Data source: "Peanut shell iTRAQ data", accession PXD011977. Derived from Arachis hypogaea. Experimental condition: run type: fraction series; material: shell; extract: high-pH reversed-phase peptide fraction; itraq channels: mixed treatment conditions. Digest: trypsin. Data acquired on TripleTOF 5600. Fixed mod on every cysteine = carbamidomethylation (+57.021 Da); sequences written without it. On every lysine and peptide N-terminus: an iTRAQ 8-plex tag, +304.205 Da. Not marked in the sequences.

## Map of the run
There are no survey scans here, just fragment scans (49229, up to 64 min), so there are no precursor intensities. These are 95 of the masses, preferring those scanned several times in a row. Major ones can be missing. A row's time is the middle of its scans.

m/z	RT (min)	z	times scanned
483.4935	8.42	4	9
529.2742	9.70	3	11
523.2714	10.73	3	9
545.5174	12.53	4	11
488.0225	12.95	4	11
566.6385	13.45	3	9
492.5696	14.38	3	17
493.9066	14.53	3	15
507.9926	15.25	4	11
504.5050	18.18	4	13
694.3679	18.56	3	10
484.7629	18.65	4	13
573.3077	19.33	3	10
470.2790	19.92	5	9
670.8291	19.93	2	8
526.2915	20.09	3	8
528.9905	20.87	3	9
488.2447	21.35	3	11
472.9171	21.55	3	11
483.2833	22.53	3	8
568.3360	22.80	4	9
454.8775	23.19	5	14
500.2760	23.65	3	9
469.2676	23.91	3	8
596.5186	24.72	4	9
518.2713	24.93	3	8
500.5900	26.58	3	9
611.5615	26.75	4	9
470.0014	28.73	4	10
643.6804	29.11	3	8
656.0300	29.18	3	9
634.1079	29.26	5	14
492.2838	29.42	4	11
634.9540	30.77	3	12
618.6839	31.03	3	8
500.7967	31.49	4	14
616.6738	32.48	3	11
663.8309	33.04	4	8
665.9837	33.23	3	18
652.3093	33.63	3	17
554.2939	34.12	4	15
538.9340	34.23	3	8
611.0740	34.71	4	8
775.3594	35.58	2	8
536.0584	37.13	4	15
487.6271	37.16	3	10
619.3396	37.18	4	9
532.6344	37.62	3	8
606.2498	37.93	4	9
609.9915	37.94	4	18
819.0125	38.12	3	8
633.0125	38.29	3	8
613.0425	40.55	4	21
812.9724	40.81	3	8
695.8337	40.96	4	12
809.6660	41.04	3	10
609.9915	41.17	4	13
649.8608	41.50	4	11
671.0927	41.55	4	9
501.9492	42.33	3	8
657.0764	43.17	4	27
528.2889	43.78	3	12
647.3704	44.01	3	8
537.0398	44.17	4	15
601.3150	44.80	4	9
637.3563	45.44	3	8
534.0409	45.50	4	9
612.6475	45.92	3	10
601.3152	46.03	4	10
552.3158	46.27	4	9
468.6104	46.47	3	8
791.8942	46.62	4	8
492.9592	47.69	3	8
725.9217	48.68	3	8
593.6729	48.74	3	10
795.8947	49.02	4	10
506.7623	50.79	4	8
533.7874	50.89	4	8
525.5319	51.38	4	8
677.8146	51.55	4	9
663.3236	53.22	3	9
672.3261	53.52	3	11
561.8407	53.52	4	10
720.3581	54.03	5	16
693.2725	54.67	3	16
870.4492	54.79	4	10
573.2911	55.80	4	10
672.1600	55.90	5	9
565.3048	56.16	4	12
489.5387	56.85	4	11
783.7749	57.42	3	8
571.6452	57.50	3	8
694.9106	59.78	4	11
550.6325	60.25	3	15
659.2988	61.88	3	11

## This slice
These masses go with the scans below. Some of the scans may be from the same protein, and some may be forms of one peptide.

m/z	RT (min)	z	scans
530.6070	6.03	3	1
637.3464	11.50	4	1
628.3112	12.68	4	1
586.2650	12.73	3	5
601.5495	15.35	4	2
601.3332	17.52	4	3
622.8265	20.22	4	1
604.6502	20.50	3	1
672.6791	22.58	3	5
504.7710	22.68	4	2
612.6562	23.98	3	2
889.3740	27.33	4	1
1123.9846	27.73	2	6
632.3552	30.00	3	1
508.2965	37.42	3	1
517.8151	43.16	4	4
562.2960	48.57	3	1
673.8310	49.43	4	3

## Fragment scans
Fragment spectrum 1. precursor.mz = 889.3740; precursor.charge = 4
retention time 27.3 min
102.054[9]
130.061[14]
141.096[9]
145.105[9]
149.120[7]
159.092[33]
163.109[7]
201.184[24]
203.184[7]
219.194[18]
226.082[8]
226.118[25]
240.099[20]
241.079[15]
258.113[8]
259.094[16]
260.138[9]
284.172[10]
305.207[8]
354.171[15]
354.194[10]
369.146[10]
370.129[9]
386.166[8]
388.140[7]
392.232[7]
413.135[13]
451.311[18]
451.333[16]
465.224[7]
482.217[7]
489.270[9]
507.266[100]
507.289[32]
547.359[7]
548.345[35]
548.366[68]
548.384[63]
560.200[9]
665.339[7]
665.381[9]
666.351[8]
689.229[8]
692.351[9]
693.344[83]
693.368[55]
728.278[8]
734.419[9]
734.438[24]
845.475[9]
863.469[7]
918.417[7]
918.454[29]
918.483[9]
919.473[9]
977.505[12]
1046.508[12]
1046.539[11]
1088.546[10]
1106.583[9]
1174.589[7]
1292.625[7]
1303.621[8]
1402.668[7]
Peak identities: nothing assigned
Leading candidate: no confident match

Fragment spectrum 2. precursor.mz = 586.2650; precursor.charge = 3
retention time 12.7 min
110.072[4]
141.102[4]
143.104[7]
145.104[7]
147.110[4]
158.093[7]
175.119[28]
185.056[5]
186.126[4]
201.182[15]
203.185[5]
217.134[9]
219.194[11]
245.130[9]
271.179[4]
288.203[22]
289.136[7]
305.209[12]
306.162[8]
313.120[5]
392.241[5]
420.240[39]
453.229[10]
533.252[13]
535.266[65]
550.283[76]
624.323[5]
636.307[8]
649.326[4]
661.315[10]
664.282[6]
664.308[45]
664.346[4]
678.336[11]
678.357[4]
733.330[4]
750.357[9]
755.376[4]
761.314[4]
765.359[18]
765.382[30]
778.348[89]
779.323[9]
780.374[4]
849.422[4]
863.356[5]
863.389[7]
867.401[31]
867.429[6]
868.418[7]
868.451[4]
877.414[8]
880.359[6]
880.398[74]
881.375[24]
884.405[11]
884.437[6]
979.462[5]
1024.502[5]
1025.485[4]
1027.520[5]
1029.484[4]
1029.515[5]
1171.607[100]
Peak identities: y1+ (175.12), y2+ (306.16), y3+ (453.23), y4+ (550.28), y5+ (678.34), y6+ (765.38), y7+ (880.40), y8+ (979.46), b1+ (420.24), b2+ (535.27), b3+ (664.31), b4+ (778.35), b5+ (877.41), y1-NH3+ (158.09), y2-NH3+ (289.14), y4-NH3+ (533.25), y5-NH3+ (661.32), y7-NH3+ (863.36), b4-NH3+ (761.31), a1+ (392.24), a3+ (636.31), a4+ (750.36), a5+ (849.42), int PF-CO (217.13), int PF (245.13), tag ion (305.21)
Leading candidate: DDENVN(+0.98)SQPFMR (prob. 99%)
Source protein: Ribulose bisphosphate carboxylase large chain (Ahy_B02g059664, A0A445AH34)

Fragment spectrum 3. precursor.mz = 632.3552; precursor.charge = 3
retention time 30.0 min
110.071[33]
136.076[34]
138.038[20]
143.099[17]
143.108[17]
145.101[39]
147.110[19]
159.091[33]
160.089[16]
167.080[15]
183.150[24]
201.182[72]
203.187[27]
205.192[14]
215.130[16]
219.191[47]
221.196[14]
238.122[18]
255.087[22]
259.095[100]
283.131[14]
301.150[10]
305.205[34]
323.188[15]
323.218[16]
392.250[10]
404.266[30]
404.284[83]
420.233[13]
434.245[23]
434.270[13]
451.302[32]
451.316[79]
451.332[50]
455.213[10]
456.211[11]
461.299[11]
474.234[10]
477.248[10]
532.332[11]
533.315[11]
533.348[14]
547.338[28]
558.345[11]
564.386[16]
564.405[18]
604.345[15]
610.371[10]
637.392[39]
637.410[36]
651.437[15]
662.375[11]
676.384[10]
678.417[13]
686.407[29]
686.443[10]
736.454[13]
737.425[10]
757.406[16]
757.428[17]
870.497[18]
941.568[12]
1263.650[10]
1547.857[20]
Peak identities: y1+ (451.32), y2+ (637.39), y3+ (736.45), y4++ (404.27), b1+ (404.28), b3+ (558.35), b4+ (686.41), b6+ (870.50), b7+ (941.57), y11-H2O++ (737.43), int PSAFA (474.23), W immonium (159.09)
Leading candidate: VPGQPSAFAVWK (prob. 99%)
Source protein: Histone-lysine N-methyltransferase (Ahy_A10g047058, A0A445B1D4)

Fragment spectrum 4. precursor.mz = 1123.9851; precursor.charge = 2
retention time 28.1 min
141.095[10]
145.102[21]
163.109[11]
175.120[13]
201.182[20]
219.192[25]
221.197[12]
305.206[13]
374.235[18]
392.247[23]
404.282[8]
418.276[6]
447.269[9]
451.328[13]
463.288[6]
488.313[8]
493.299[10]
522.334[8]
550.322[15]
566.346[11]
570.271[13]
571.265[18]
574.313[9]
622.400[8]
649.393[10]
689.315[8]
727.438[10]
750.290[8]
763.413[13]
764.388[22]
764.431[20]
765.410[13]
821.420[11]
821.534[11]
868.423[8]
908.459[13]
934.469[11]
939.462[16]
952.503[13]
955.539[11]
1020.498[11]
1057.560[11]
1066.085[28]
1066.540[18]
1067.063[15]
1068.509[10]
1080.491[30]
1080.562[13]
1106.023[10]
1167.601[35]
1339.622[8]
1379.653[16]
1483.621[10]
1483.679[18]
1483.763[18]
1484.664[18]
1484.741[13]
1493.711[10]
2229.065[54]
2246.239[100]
Peak identities: nothing assigned
Leading candidate: no peptide assigned

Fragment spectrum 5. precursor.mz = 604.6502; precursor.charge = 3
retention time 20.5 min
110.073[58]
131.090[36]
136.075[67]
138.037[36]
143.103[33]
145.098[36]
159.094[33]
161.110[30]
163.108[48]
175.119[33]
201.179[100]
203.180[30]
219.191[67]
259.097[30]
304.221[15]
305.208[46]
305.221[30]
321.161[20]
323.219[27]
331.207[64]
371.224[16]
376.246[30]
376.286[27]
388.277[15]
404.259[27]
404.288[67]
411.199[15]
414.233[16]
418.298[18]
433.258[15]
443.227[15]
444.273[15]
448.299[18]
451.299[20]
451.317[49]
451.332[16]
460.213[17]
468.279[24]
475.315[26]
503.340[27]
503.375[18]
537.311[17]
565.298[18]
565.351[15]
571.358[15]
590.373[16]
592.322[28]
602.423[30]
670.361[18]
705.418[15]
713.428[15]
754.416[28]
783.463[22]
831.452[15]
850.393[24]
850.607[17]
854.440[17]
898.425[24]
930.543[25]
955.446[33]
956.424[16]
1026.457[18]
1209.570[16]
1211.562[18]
Peak identities: y1+ (175.12), y3+ (331.21), y6+ (670.36), y7+ (783.46), y8+ (930.54), b1+ (468.28), b5+ (754.42), y4-H2O+ (414.23), b3-H2O+ (592.32), H immonium (110.07), Y immonium (136.08)
Leading candidate: YAAGSQFITHTVGR (prob. 85%); else none of these (prob. 15%)
Source protein: Prephenate/arogenate dehydrogenase domain-containing protein (Ahy_A01g000471, A0A445EKH2)

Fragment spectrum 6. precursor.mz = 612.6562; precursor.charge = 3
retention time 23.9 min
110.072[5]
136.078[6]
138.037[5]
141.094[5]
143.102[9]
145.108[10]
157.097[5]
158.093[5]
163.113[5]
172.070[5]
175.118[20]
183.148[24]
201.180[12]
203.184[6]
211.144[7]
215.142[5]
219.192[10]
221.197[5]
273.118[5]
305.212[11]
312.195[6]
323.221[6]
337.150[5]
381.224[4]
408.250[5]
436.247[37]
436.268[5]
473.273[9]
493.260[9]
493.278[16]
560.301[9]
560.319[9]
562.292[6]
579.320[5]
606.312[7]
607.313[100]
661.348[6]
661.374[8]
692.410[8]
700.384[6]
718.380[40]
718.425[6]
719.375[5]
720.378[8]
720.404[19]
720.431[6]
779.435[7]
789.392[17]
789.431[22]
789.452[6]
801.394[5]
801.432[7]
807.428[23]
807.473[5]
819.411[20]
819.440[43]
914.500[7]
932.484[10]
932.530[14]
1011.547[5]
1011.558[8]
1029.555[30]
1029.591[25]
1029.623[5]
Peak identities: y1+ (175.12), y4+ (473.27), y5+ (560.32), y6+ (661.37), y7+ (718.38), y8+ (819.44), y9+ (932.53), y10+ (1029.56), b1+ (436.25), b2+ (493.28), b3+ (607.31), b4+ (720.40), b5+ (807.43), y1-NH3+ (158.09), y7-H2O+ (700.38), y8-H2O+ (801.43), y9-H2O+ (914.50), y10-H2O+ (1011.56), b5-H2O+ (789.43), a1+ (408.25), a3+ (579.32), a4+ (692.41), a5+ (779.44), int GN (172.07), int PL-CO (183.15), int PL (211.14), int LT (215.14), int SGQ (273.12), int PLT (312.20), tag ion (305.21), y7+ 13C (719.38)
Leading candidate: MGNLSPLTGTSGQIR (prob. 95%)
Source protein: Cationic peroxidase 1 (PNC1, P22195)

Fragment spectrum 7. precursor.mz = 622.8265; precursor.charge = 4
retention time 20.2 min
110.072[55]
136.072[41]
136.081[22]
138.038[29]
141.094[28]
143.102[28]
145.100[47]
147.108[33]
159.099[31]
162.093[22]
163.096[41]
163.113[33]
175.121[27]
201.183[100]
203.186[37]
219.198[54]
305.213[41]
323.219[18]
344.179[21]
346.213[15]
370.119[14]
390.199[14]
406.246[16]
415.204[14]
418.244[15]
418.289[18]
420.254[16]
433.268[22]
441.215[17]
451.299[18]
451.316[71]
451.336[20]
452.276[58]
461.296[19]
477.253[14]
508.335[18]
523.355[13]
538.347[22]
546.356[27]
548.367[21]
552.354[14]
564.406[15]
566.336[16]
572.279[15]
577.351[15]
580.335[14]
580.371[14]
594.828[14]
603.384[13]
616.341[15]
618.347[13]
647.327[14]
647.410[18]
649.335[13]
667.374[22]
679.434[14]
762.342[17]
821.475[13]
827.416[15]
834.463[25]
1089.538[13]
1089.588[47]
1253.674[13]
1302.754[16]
Peak identities: y1+ (451.32), y2+ (564.41), y4++ (433.27), y6++ (594.83), b1+ (461.30), a2+ (548.37), prec-H2O++++ (618.35), tag ion (305.21)
Leading candidate: RDKEYCYDWLK (prob. 70%); else none of these (prob. 30%)
Source protein: Uncharacterized protein (Ahy_B03g064718, A0A445A090), if the peptide is right

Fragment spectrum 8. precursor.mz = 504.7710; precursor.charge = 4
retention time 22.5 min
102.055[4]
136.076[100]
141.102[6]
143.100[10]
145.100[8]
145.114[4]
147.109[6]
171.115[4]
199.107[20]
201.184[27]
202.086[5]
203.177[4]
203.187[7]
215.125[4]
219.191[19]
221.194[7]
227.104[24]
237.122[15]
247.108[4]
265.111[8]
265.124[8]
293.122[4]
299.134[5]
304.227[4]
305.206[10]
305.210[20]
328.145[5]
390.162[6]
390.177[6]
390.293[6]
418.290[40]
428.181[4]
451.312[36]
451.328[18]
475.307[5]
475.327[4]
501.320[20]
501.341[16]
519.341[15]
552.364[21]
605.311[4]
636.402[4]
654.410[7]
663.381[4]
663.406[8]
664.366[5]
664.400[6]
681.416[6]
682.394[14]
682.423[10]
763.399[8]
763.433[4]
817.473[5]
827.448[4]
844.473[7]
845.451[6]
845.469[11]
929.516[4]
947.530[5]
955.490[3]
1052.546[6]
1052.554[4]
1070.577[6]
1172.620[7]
Peak identities: y1+ (451.31), y2+ (552.36), y3+ (681.42), y4+ (844.47), y6+ (1070.58), b1+ (418.29), b2+ (519.34), b3+ (682.39), b4+ (845.47), b7+ (1172.62), y3-H2O+ (663.41), y3-NH3+ (664.37), y5-H2O+ (955.49), y6-H2O+ (1052.55), b2-H2O+ (501.34), b3-H2O+ (664.40), b4-H2O+ (827.45), a1+ (390.29), a3+ (654.41), a4+ (817.47), int TP-CO (171.12), int TP (199.11), int PE (227.10), int TPE (328.15), int PEY (390.16), int TYY (428.18), E immonium (102.06), Y immonium (136.08), tag ion (305.21)
Leading candidate: LTYYTPEYETK (prob. 99%)
Source protein: Ribulose bisphosphate carboxylase large chain (Ahy_B02g059664, A0A445AH34)

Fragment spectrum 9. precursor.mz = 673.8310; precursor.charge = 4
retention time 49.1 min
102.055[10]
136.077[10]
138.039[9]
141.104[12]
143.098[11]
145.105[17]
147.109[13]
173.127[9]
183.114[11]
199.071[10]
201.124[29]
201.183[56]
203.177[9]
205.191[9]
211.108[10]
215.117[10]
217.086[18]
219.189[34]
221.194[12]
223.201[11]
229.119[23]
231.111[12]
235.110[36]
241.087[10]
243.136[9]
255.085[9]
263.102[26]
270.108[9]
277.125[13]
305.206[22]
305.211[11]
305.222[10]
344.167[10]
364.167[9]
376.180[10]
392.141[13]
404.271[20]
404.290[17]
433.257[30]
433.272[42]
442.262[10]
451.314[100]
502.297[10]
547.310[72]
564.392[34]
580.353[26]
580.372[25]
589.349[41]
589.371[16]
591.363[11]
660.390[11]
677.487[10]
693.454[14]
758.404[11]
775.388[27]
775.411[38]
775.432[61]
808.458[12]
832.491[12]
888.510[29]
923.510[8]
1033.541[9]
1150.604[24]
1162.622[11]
Peak identities: y1+ (451.31), y2+ (580.35), y3+ (693.45), y4+ (808.46), b1+ (433.27), b2+ (547.31), b3+ (660.39), b4+ (775.43), b5+ (888.51), b7+ (1150.60), b4-NH3+ (758.40), int DIF (376.18), int DFE (392.14), E immonium (102.06), tag ion (305.21)
Leading candidate: QNIDIFDFELSEEDLEK (prob. 99%)
Source protein: NADP-dependent oxidoreductase domain-containing protein (Ahy_A05g022678, A0A445D194)

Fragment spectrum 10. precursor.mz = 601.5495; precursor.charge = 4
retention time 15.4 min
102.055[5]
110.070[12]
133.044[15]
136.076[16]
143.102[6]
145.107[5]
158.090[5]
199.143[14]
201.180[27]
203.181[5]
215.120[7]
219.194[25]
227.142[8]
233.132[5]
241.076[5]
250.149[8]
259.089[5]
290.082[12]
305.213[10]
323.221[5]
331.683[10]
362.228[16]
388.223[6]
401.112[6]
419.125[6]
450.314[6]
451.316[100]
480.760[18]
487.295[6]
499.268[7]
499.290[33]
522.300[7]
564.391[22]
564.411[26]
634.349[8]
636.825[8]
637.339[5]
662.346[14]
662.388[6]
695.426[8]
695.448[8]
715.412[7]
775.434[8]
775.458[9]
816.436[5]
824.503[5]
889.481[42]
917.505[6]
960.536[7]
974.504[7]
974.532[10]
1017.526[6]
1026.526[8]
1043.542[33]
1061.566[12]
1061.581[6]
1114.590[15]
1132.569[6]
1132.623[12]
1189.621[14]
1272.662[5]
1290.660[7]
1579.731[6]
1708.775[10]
Peak identities: y1+ (451.32), y2+ (564.41), y3+ (695.45), y4+ (824.50), b1+ (362.23), b2+ (499.29), b2++ (250.15), b3+ (662.35), b3++ (331.68), b4+ (775.43), b4++ (388.22), b5+ (889.48), b6+ (960.54), b6++ (480.76), b7+ (1061.57), b8+ (1132.62), b9+ (1189.62), b10+ (1290.66), b12+ (1579.73), b13+ (1708.78), b7-H2O+ (1043.54), b8-H2O+ (1114.59), b10-H2O+ (1272.66), b10-H2O++ (636.83), b10-NH3++ (637.34), a3+ (634.35), int EE-H2O (241.08), int EE (259.09), int CE (290.08), int CEE-H2O (401.11), int CEE (419.13), E immonium (102.06), H immonium (110.07), C(cam) immonium (133.04), Y immonium (136.08), tag ion (305.21)
Leading candidate: GHYLNATAGTCEEMIK (prob. 99%)
Source protein: Ribulose bisphosphate carboxylase large chain (Ahy_B02g059664, A0A445AH34)

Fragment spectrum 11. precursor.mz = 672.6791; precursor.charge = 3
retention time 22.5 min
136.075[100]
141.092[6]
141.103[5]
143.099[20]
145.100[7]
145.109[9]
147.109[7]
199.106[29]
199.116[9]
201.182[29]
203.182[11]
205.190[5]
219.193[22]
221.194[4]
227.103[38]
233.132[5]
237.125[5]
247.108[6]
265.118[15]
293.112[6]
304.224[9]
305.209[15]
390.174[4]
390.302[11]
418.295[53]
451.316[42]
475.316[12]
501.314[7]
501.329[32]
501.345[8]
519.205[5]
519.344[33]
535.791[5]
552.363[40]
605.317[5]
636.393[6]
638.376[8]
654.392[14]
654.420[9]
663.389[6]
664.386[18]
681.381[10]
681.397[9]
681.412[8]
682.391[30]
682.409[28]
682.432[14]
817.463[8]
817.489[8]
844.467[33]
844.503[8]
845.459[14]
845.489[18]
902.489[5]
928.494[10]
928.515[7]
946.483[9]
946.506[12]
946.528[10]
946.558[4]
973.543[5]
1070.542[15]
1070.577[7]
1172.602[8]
Same neutral mass as scan 8, in a different charge state and at about the same time. The peaks in common include scan 8's b3+, b4+, b7+, y1+, y2+, y3+, y4+ and y6+.
Peak identities: y1+ (451.32), y2+ (552.36), y3+ (681.41), y4+ (844.47), y5+ (973.54), y6+ (1070.58), y6++ (535.79), b1+ (418.30), b2+ (519.34), b3+ (682.41), b4+ (845.46), b5+ (946.53), b7+ (1172.60), y3-H2O+ (663.39), b2-H2O+ (501.33), b3-H2O+ (664.39), b5-H2O+ (928.52), a1+ (390.30), a3+ (654.42), int TP (199.11), int PE (227.10), int TY-CO (237.13), int TY-H2O (247.11), int TY (265.12), int EY (293.11), int PEYE (519.21), Y immonium (136.08), tag ion (305.21)
Leading candidate: LTYYTPEYETK (prob. 99%)
Source protein: Ribulose bisphosphate carboxylase large chain (Ahy_B02g059664, A0A445AH34)

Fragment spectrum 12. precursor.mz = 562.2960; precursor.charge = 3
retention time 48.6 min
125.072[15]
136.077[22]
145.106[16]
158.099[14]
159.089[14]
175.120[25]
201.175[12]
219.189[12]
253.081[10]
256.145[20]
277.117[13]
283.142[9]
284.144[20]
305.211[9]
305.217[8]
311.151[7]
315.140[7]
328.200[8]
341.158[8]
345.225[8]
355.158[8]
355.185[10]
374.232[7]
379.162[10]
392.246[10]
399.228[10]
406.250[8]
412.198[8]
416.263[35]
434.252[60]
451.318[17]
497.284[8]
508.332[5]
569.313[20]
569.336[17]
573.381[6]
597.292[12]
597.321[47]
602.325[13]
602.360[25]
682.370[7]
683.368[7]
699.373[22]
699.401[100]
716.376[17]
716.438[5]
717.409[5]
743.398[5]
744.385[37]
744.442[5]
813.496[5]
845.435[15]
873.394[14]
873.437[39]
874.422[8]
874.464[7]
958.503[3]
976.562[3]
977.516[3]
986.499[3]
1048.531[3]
Peak identities: y1+ (175.12), y3+ (345.23), y4+ (416.26), y5+ (602.33), y6+ (699.40), b1+ (434.25), b2+ (597.32), b3+ (744.39), b4+ (873.44), b5+ (986.50), y3-NH3+ (328.20), y4-NH3+ (399.23), y6-NH3+ (682.37), a1+ (406.25), a2+ (569.31), a3+ (716.38), a4+ (845.44), int PW-CO (256.15), int FE (277.12), int PW (284.14), int WAG (315.14), int PWAG (412.20), Y immonium (136.08), tag ion (305.21)
Leading candidate: EYFEIPWAGLR (prob. 99%)
Source protein: FAD/NAD(P)-binding domain-containing protein (Ahy_A03g015805, A0A445E1J5)

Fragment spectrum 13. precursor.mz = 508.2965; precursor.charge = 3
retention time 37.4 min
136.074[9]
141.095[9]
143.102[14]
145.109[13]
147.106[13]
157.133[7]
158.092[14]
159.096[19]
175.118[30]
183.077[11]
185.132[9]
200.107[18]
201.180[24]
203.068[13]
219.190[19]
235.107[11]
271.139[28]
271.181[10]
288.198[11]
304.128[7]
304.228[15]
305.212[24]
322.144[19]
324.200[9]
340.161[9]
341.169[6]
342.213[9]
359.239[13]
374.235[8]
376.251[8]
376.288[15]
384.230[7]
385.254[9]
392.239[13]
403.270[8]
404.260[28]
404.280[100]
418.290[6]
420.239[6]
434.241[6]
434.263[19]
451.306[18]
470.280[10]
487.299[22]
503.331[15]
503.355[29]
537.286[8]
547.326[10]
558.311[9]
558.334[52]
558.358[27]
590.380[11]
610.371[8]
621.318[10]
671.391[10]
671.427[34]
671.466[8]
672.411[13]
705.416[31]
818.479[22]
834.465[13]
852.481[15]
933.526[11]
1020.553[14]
Peak identities: y1+ (175.12), y2+ (288.20), y3+ (359.24), y4+ (487.30), y5+ (558.33), y6+ (671.43), y7+ (818.48), y8+ (933.53), y9+ (1020.55), b1+ (404.28), b2+ (503.36), b3+ (590.38), b4+ (705.42), b5+ (852.48), y1-NH3+ (158.09), y2-NH3+ (271.18), y3-NH3+ (342.21), y4-NH3+ (470.28), b5-H2O+ (834.47), a1+ (376.29), int IA-CO (157.13), int IA (185.13), int AQ (200.11), int SN(+0.98) (203.07), int AQA (271.14), int IAQA (384.23), tag ion (305.21)
Leading candidate: VVSN(+0.98)FIAQALR (prob. 50%); else VVSN(+0.98)FIAQAIR (prob. 50%)
Source protein: UDP-glucuronate decarboxylase (Ahy_B03g068404, A0A445A9Z7)

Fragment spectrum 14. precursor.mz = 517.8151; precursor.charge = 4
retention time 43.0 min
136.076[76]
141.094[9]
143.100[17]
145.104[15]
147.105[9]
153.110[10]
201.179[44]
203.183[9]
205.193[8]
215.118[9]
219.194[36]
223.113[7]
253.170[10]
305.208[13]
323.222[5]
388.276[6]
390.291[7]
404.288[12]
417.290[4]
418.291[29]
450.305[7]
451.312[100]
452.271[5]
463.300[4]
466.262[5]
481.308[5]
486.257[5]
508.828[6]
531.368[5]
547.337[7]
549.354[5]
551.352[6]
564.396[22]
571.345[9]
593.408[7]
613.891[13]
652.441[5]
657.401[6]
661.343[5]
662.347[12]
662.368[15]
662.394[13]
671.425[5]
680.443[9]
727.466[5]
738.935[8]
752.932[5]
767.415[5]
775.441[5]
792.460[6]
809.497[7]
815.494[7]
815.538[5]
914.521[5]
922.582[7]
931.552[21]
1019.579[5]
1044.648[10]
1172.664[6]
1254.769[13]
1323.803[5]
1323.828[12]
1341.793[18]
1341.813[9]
Peak identities: y1+ (451.31), y2+ (564.40), y3+ (727.47), b1+ (418.29), b2+ (547.34), b3+ (662.37), b4+ (775.44), b5+ (931.55), b5++ (466.26), b6+ (1044.65), b7++ (571.35), b8+ (1254.77), b9+ (1341.81), b9++ (671.43), b10++ (752.93), b11++ (809.50), b5-NH3+ (914.52), b9-H2O+ (1323.80), b9-H2O++ (662.39), a1+ (390.29), Y immonium (136.08), tag ion (305.21)
Leading candidate: LEDLRIPISYIK (prob. 99%)
Source protein: Ribulose bisphosphate carboxylase large chain (Ahy_B02g059664, A0A445AH34)

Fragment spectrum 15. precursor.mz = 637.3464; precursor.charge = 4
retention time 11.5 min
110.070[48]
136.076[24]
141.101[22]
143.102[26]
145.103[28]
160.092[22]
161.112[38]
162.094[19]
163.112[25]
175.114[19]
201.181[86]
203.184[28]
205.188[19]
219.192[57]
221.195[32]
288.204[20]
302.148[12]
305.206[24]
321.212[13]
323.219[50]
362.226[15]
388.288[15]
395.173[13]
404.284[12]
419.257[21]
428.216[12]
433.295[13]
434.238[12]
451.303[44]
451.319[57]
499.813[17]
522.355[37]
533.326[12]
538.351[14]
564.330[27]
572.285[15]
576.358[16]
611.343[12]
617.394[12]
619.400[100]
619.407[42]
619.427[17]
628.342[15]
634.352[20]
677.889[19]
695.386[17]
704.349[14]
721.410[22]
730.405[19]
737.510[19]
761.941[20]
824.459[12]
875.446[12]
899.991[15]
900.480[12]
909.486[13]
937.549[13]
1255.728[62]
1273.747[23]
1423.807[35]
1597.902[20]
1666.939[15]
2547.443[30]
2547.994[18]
Peak identities: y1+ (451.32), y2+ (522.36), y3+ (619.41), b1+ (737.51), b3++ (499.81), b4++ (564.33), b5+ (1255.73), b5++ (628.34), b6++ (677.89), b7++ (721.41), b9+ (1597.90), b11++ (899.99), b7-H2O+ (1423.81), b8-H2O++ (761.94), b10-H2O+ (1666.94), tag ion (305.21), b11++ 13C (900.48)
Leading candidate: KFNEQVSVGSNEPAK (prob. 99%)
Source protein: SAP domain-containing protein (Ahy_A10g050154, A0A445B8P8)

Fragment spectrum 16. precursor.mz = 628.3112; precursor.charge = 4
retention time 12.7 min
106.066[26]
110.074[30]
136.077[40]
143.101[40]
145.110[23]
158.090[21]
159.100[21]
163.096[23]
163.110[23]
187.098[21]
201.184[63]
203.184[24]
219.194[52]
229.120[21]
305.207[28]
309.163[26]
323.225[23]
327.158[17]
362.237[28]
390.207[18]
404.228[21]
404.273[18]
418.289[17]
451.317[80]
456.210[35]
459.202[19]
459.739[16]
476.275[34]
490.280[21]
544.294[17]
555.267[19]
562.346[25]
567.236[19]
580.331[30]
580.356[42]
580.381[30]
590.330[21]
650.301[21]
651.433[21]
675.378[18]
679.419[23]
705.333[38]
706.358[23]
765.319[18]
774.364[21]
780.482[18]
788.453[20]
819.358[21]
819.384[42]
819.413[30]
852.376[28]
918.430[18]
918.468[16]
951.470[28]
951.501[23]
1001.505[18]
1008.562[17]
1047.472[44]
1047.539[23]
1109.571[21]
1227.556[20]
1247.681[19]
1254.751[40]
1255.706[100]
Peak identities: y1+ (451.32), y2+ (580.36), y3+ (679.42), y4+ (780.48), y6+ (1008.56), b1+ (362.24), b2+ (476.28), b3+ (590.33), b4+ (705.33), b5+ (819.38), b6+ (918.47), b7+ (1047.47), y8-H2O+ (1247.68), y9-NH3++ (675.38), b9-H2O+ (1227.56), a3+ (562.35), int EPTQ (456.21), int EVET (459.20), int PTQEV (555.27), tag ion (305.21)
Leading candidate: GNNDNVEPTQEVETVEK (prob. 99%)
Source protein: SAP domain-containing protein (Ahy_A10g050154, A0A445B8P8)

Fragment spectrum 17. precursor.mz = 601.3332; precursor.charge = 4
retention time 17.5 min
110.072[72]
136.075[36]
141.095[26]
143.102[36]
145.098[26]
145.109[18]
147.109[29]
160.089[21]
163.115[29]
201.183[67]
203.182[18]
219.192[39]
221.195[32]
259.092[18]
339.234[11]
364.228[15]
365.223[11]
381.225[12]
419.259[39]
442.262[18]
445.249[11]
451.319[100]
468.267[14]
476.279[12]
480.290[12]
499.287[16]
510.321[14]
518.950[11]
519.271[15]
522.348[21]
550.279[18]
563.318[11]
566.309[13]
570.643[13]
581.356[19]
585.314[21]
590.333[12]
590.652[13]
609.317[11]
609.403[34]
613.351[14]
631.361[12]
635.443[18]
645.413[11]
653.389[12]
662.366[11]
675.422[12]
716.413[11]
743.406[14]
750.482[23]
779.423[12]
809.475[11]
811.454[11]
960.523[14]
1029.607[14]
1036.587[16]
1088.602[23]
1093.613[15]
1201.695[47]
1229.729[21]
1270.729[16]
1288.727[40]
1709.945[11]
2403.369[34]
Peak identities: nothing assigned
Leading candidate: no peptide assigned

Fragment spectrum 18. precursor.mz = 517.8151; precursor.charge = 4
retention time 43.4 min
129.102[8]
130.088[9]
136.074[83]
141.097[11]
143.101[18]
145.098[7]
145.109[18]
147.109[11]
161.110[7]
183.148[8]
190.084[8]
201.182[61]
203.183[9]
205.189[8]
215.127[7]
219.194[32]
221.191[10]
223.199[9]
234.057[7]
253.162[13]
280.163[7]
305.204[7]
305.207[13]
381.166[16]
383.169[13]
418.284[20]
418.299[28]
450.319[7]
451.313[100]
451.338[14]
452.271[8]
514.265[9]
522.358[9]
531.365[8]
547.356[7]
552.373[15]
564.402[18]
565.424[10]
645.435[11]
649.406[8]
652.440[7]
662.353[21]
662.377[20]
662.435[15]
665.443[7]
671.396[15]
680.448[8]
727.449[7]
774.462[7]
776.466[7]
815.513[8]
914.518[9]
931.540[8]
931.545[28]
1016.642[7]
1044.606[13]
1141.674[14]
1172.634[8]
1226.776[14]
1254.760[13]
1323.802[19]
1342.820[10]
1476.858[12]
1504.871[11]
Same precursor as scan 14 and at about the same time. Recurring here: scan 14's b1+, b3+, b5+, b8+, y1+, y2+ and y3+.
Peak identities: y1+ (451.31), y2+ (564.40), y3+ (727.45), b1+ (418.30), b2+ (547.36), b3+ (662.38), b5+ (931.55), b6+ (1044.61), b7+ (1141.67), b8+ (1254.76), b9++ (671.40), b10+ (1504.87), b5-NH3+ (914.52), b9-H2O+ (1323.80), a6+ (1016.64), a8+ (1226.78), a10+ (1476.86), int EDLR (514.27), Y immonium (136.07), tag ion (305.21)
Leading candidate: LEDLRIPISYIK (prob. 99%)
Source protein: Ribulose bisphosphate carboxylase large chain (Ahy_B02g059664, A0A445AH34)

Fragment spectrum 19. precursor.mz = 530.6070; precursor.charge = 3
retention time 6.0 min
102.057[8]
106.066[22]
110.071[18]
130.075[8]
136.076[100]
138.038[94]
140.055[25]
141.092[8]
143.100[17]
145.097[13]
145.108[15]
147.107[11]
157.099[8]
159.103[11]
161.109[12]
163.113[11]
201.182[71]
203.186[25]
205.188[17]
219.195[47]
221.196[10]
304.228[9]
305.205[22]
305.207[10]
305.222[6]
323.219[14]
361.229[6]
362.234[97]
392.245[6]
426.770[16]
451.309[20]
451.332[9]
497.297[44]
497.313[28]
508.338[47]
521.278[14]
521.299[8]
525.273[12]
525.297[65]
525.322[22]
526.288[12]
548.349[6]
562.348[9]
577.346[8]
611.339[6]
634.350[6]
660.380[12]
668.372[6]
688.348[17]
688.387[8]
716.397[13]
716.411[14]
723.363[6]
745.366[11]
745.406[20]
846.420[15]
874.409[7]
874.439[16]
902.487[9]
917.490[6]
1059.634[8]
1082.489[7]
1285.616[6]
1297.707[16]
Peak identities: y1+ (451.31), y2+ (508.34), b1+ (392.25), b2+ (521.28), b3+ (668.37), b7+ (1082.49), E immonium (102.06), tag ion (305.21)
Leading candidate: SEFQN(+0.98)GNGK (prob. 45%); else SEFQNGN(+0.98)GK (prob. 30%); else none of these (prob. 25%)
Source protein: isoleucine--tRNA ligase (Ahy_A05g024756, A0A445D7A9), if the peptide is right

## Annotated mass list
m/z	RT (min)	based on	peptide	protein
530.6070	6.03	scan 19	SEFQN(+0.98)GNGK (only a guess)	isoleucine--tRNA ligase (A0A445D7A9), if the peptide is right
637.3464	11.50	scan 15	KFNEQVSVGSNEPAK	SAP domain-containing protein (A0A445B8P8)
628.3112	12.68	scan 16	GNNDNVEPTQEVETVEK	SAP domain-containing protein (A0A445B8P8)
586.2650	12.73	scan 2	DDENVN(+0.98)SQPFMR	Ribulose bisphosphate carboxylase large chain (A0A445AH34)
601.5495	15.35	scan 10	GHYLNATAGTCEEMIK	Ribulose bisphosphate carboxylase large chain (A0A445AH34)
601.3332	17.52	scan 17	unknown	-
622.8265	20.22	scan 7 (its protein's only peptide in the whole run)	RDKEYCYDWLK (uncertain)	Uncharacterized protein (A0A445A090), if the peptide is right (rests on one peptide)
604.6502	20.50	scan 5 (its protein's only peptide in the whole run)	YAAGSQFITHTVGR	Prephenate/arogenate dehydrogenase domain-containing protein (A0A445EKH2) (rests on one peptide)
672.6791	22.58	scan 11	LTYYTPEYETK	Ribulose bisphosphate carboxylase large chain (A0A445AH34)
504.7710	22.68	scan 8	LTYYTPEYETK	Ribulose bisphosphate carboxylase large chain (A0A445AH34)
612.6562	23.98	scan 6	MGNLSPLTGTSGQIR	PNC1
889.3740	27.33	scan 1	unknown	-
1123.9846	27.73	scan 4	unknown	-
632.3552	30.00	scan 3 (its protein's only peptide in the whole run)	VPGQPSAFAVWK	Histone-lysine N-methyltransferase (A0A445B1D4) (rests on one peptide)
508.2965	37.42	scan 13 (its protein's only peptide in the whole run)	VVSN(+0.98)FIAQALR (I or L uncertain)	UDP-glucuronate decarboxylase (A0A445A9Z7) (rests on one peptide)
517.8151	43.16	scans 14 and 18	LEDLRIPISYIK	Ribulose bisphosphate carboxylase large chain (A0A445AH34)
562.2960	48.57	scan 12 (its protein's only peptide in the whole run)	EYFEIPWAGLR	FAD/NAD(P)-binding domain-containing protein (A0A445E1J5) (rests on one peptide)
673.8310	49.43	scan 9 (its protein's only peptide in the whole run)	QNIDIFDFELSEEDLEK	NADP-dependent oxidoreductase domain-containing protein (A0A445D194) (rests on one peptide)

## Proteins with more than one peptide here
- Scans 2, 8, 10, 11, 14 and 18: 4 peptides of Ribulose bisphosphate carboxylase large chain (Ahy_B02g059664, A0A445AH34). These scans cover residues 29-39, 142-153, 209-220 and 244-259 of its 482 residues.
- Scans 15 and 16: 2 peptides of SAP domain-containing protein (Ahy_A10g050154, A0A445B8P8). These scans cover residues 101-117 and 457-471 of its 731 residues.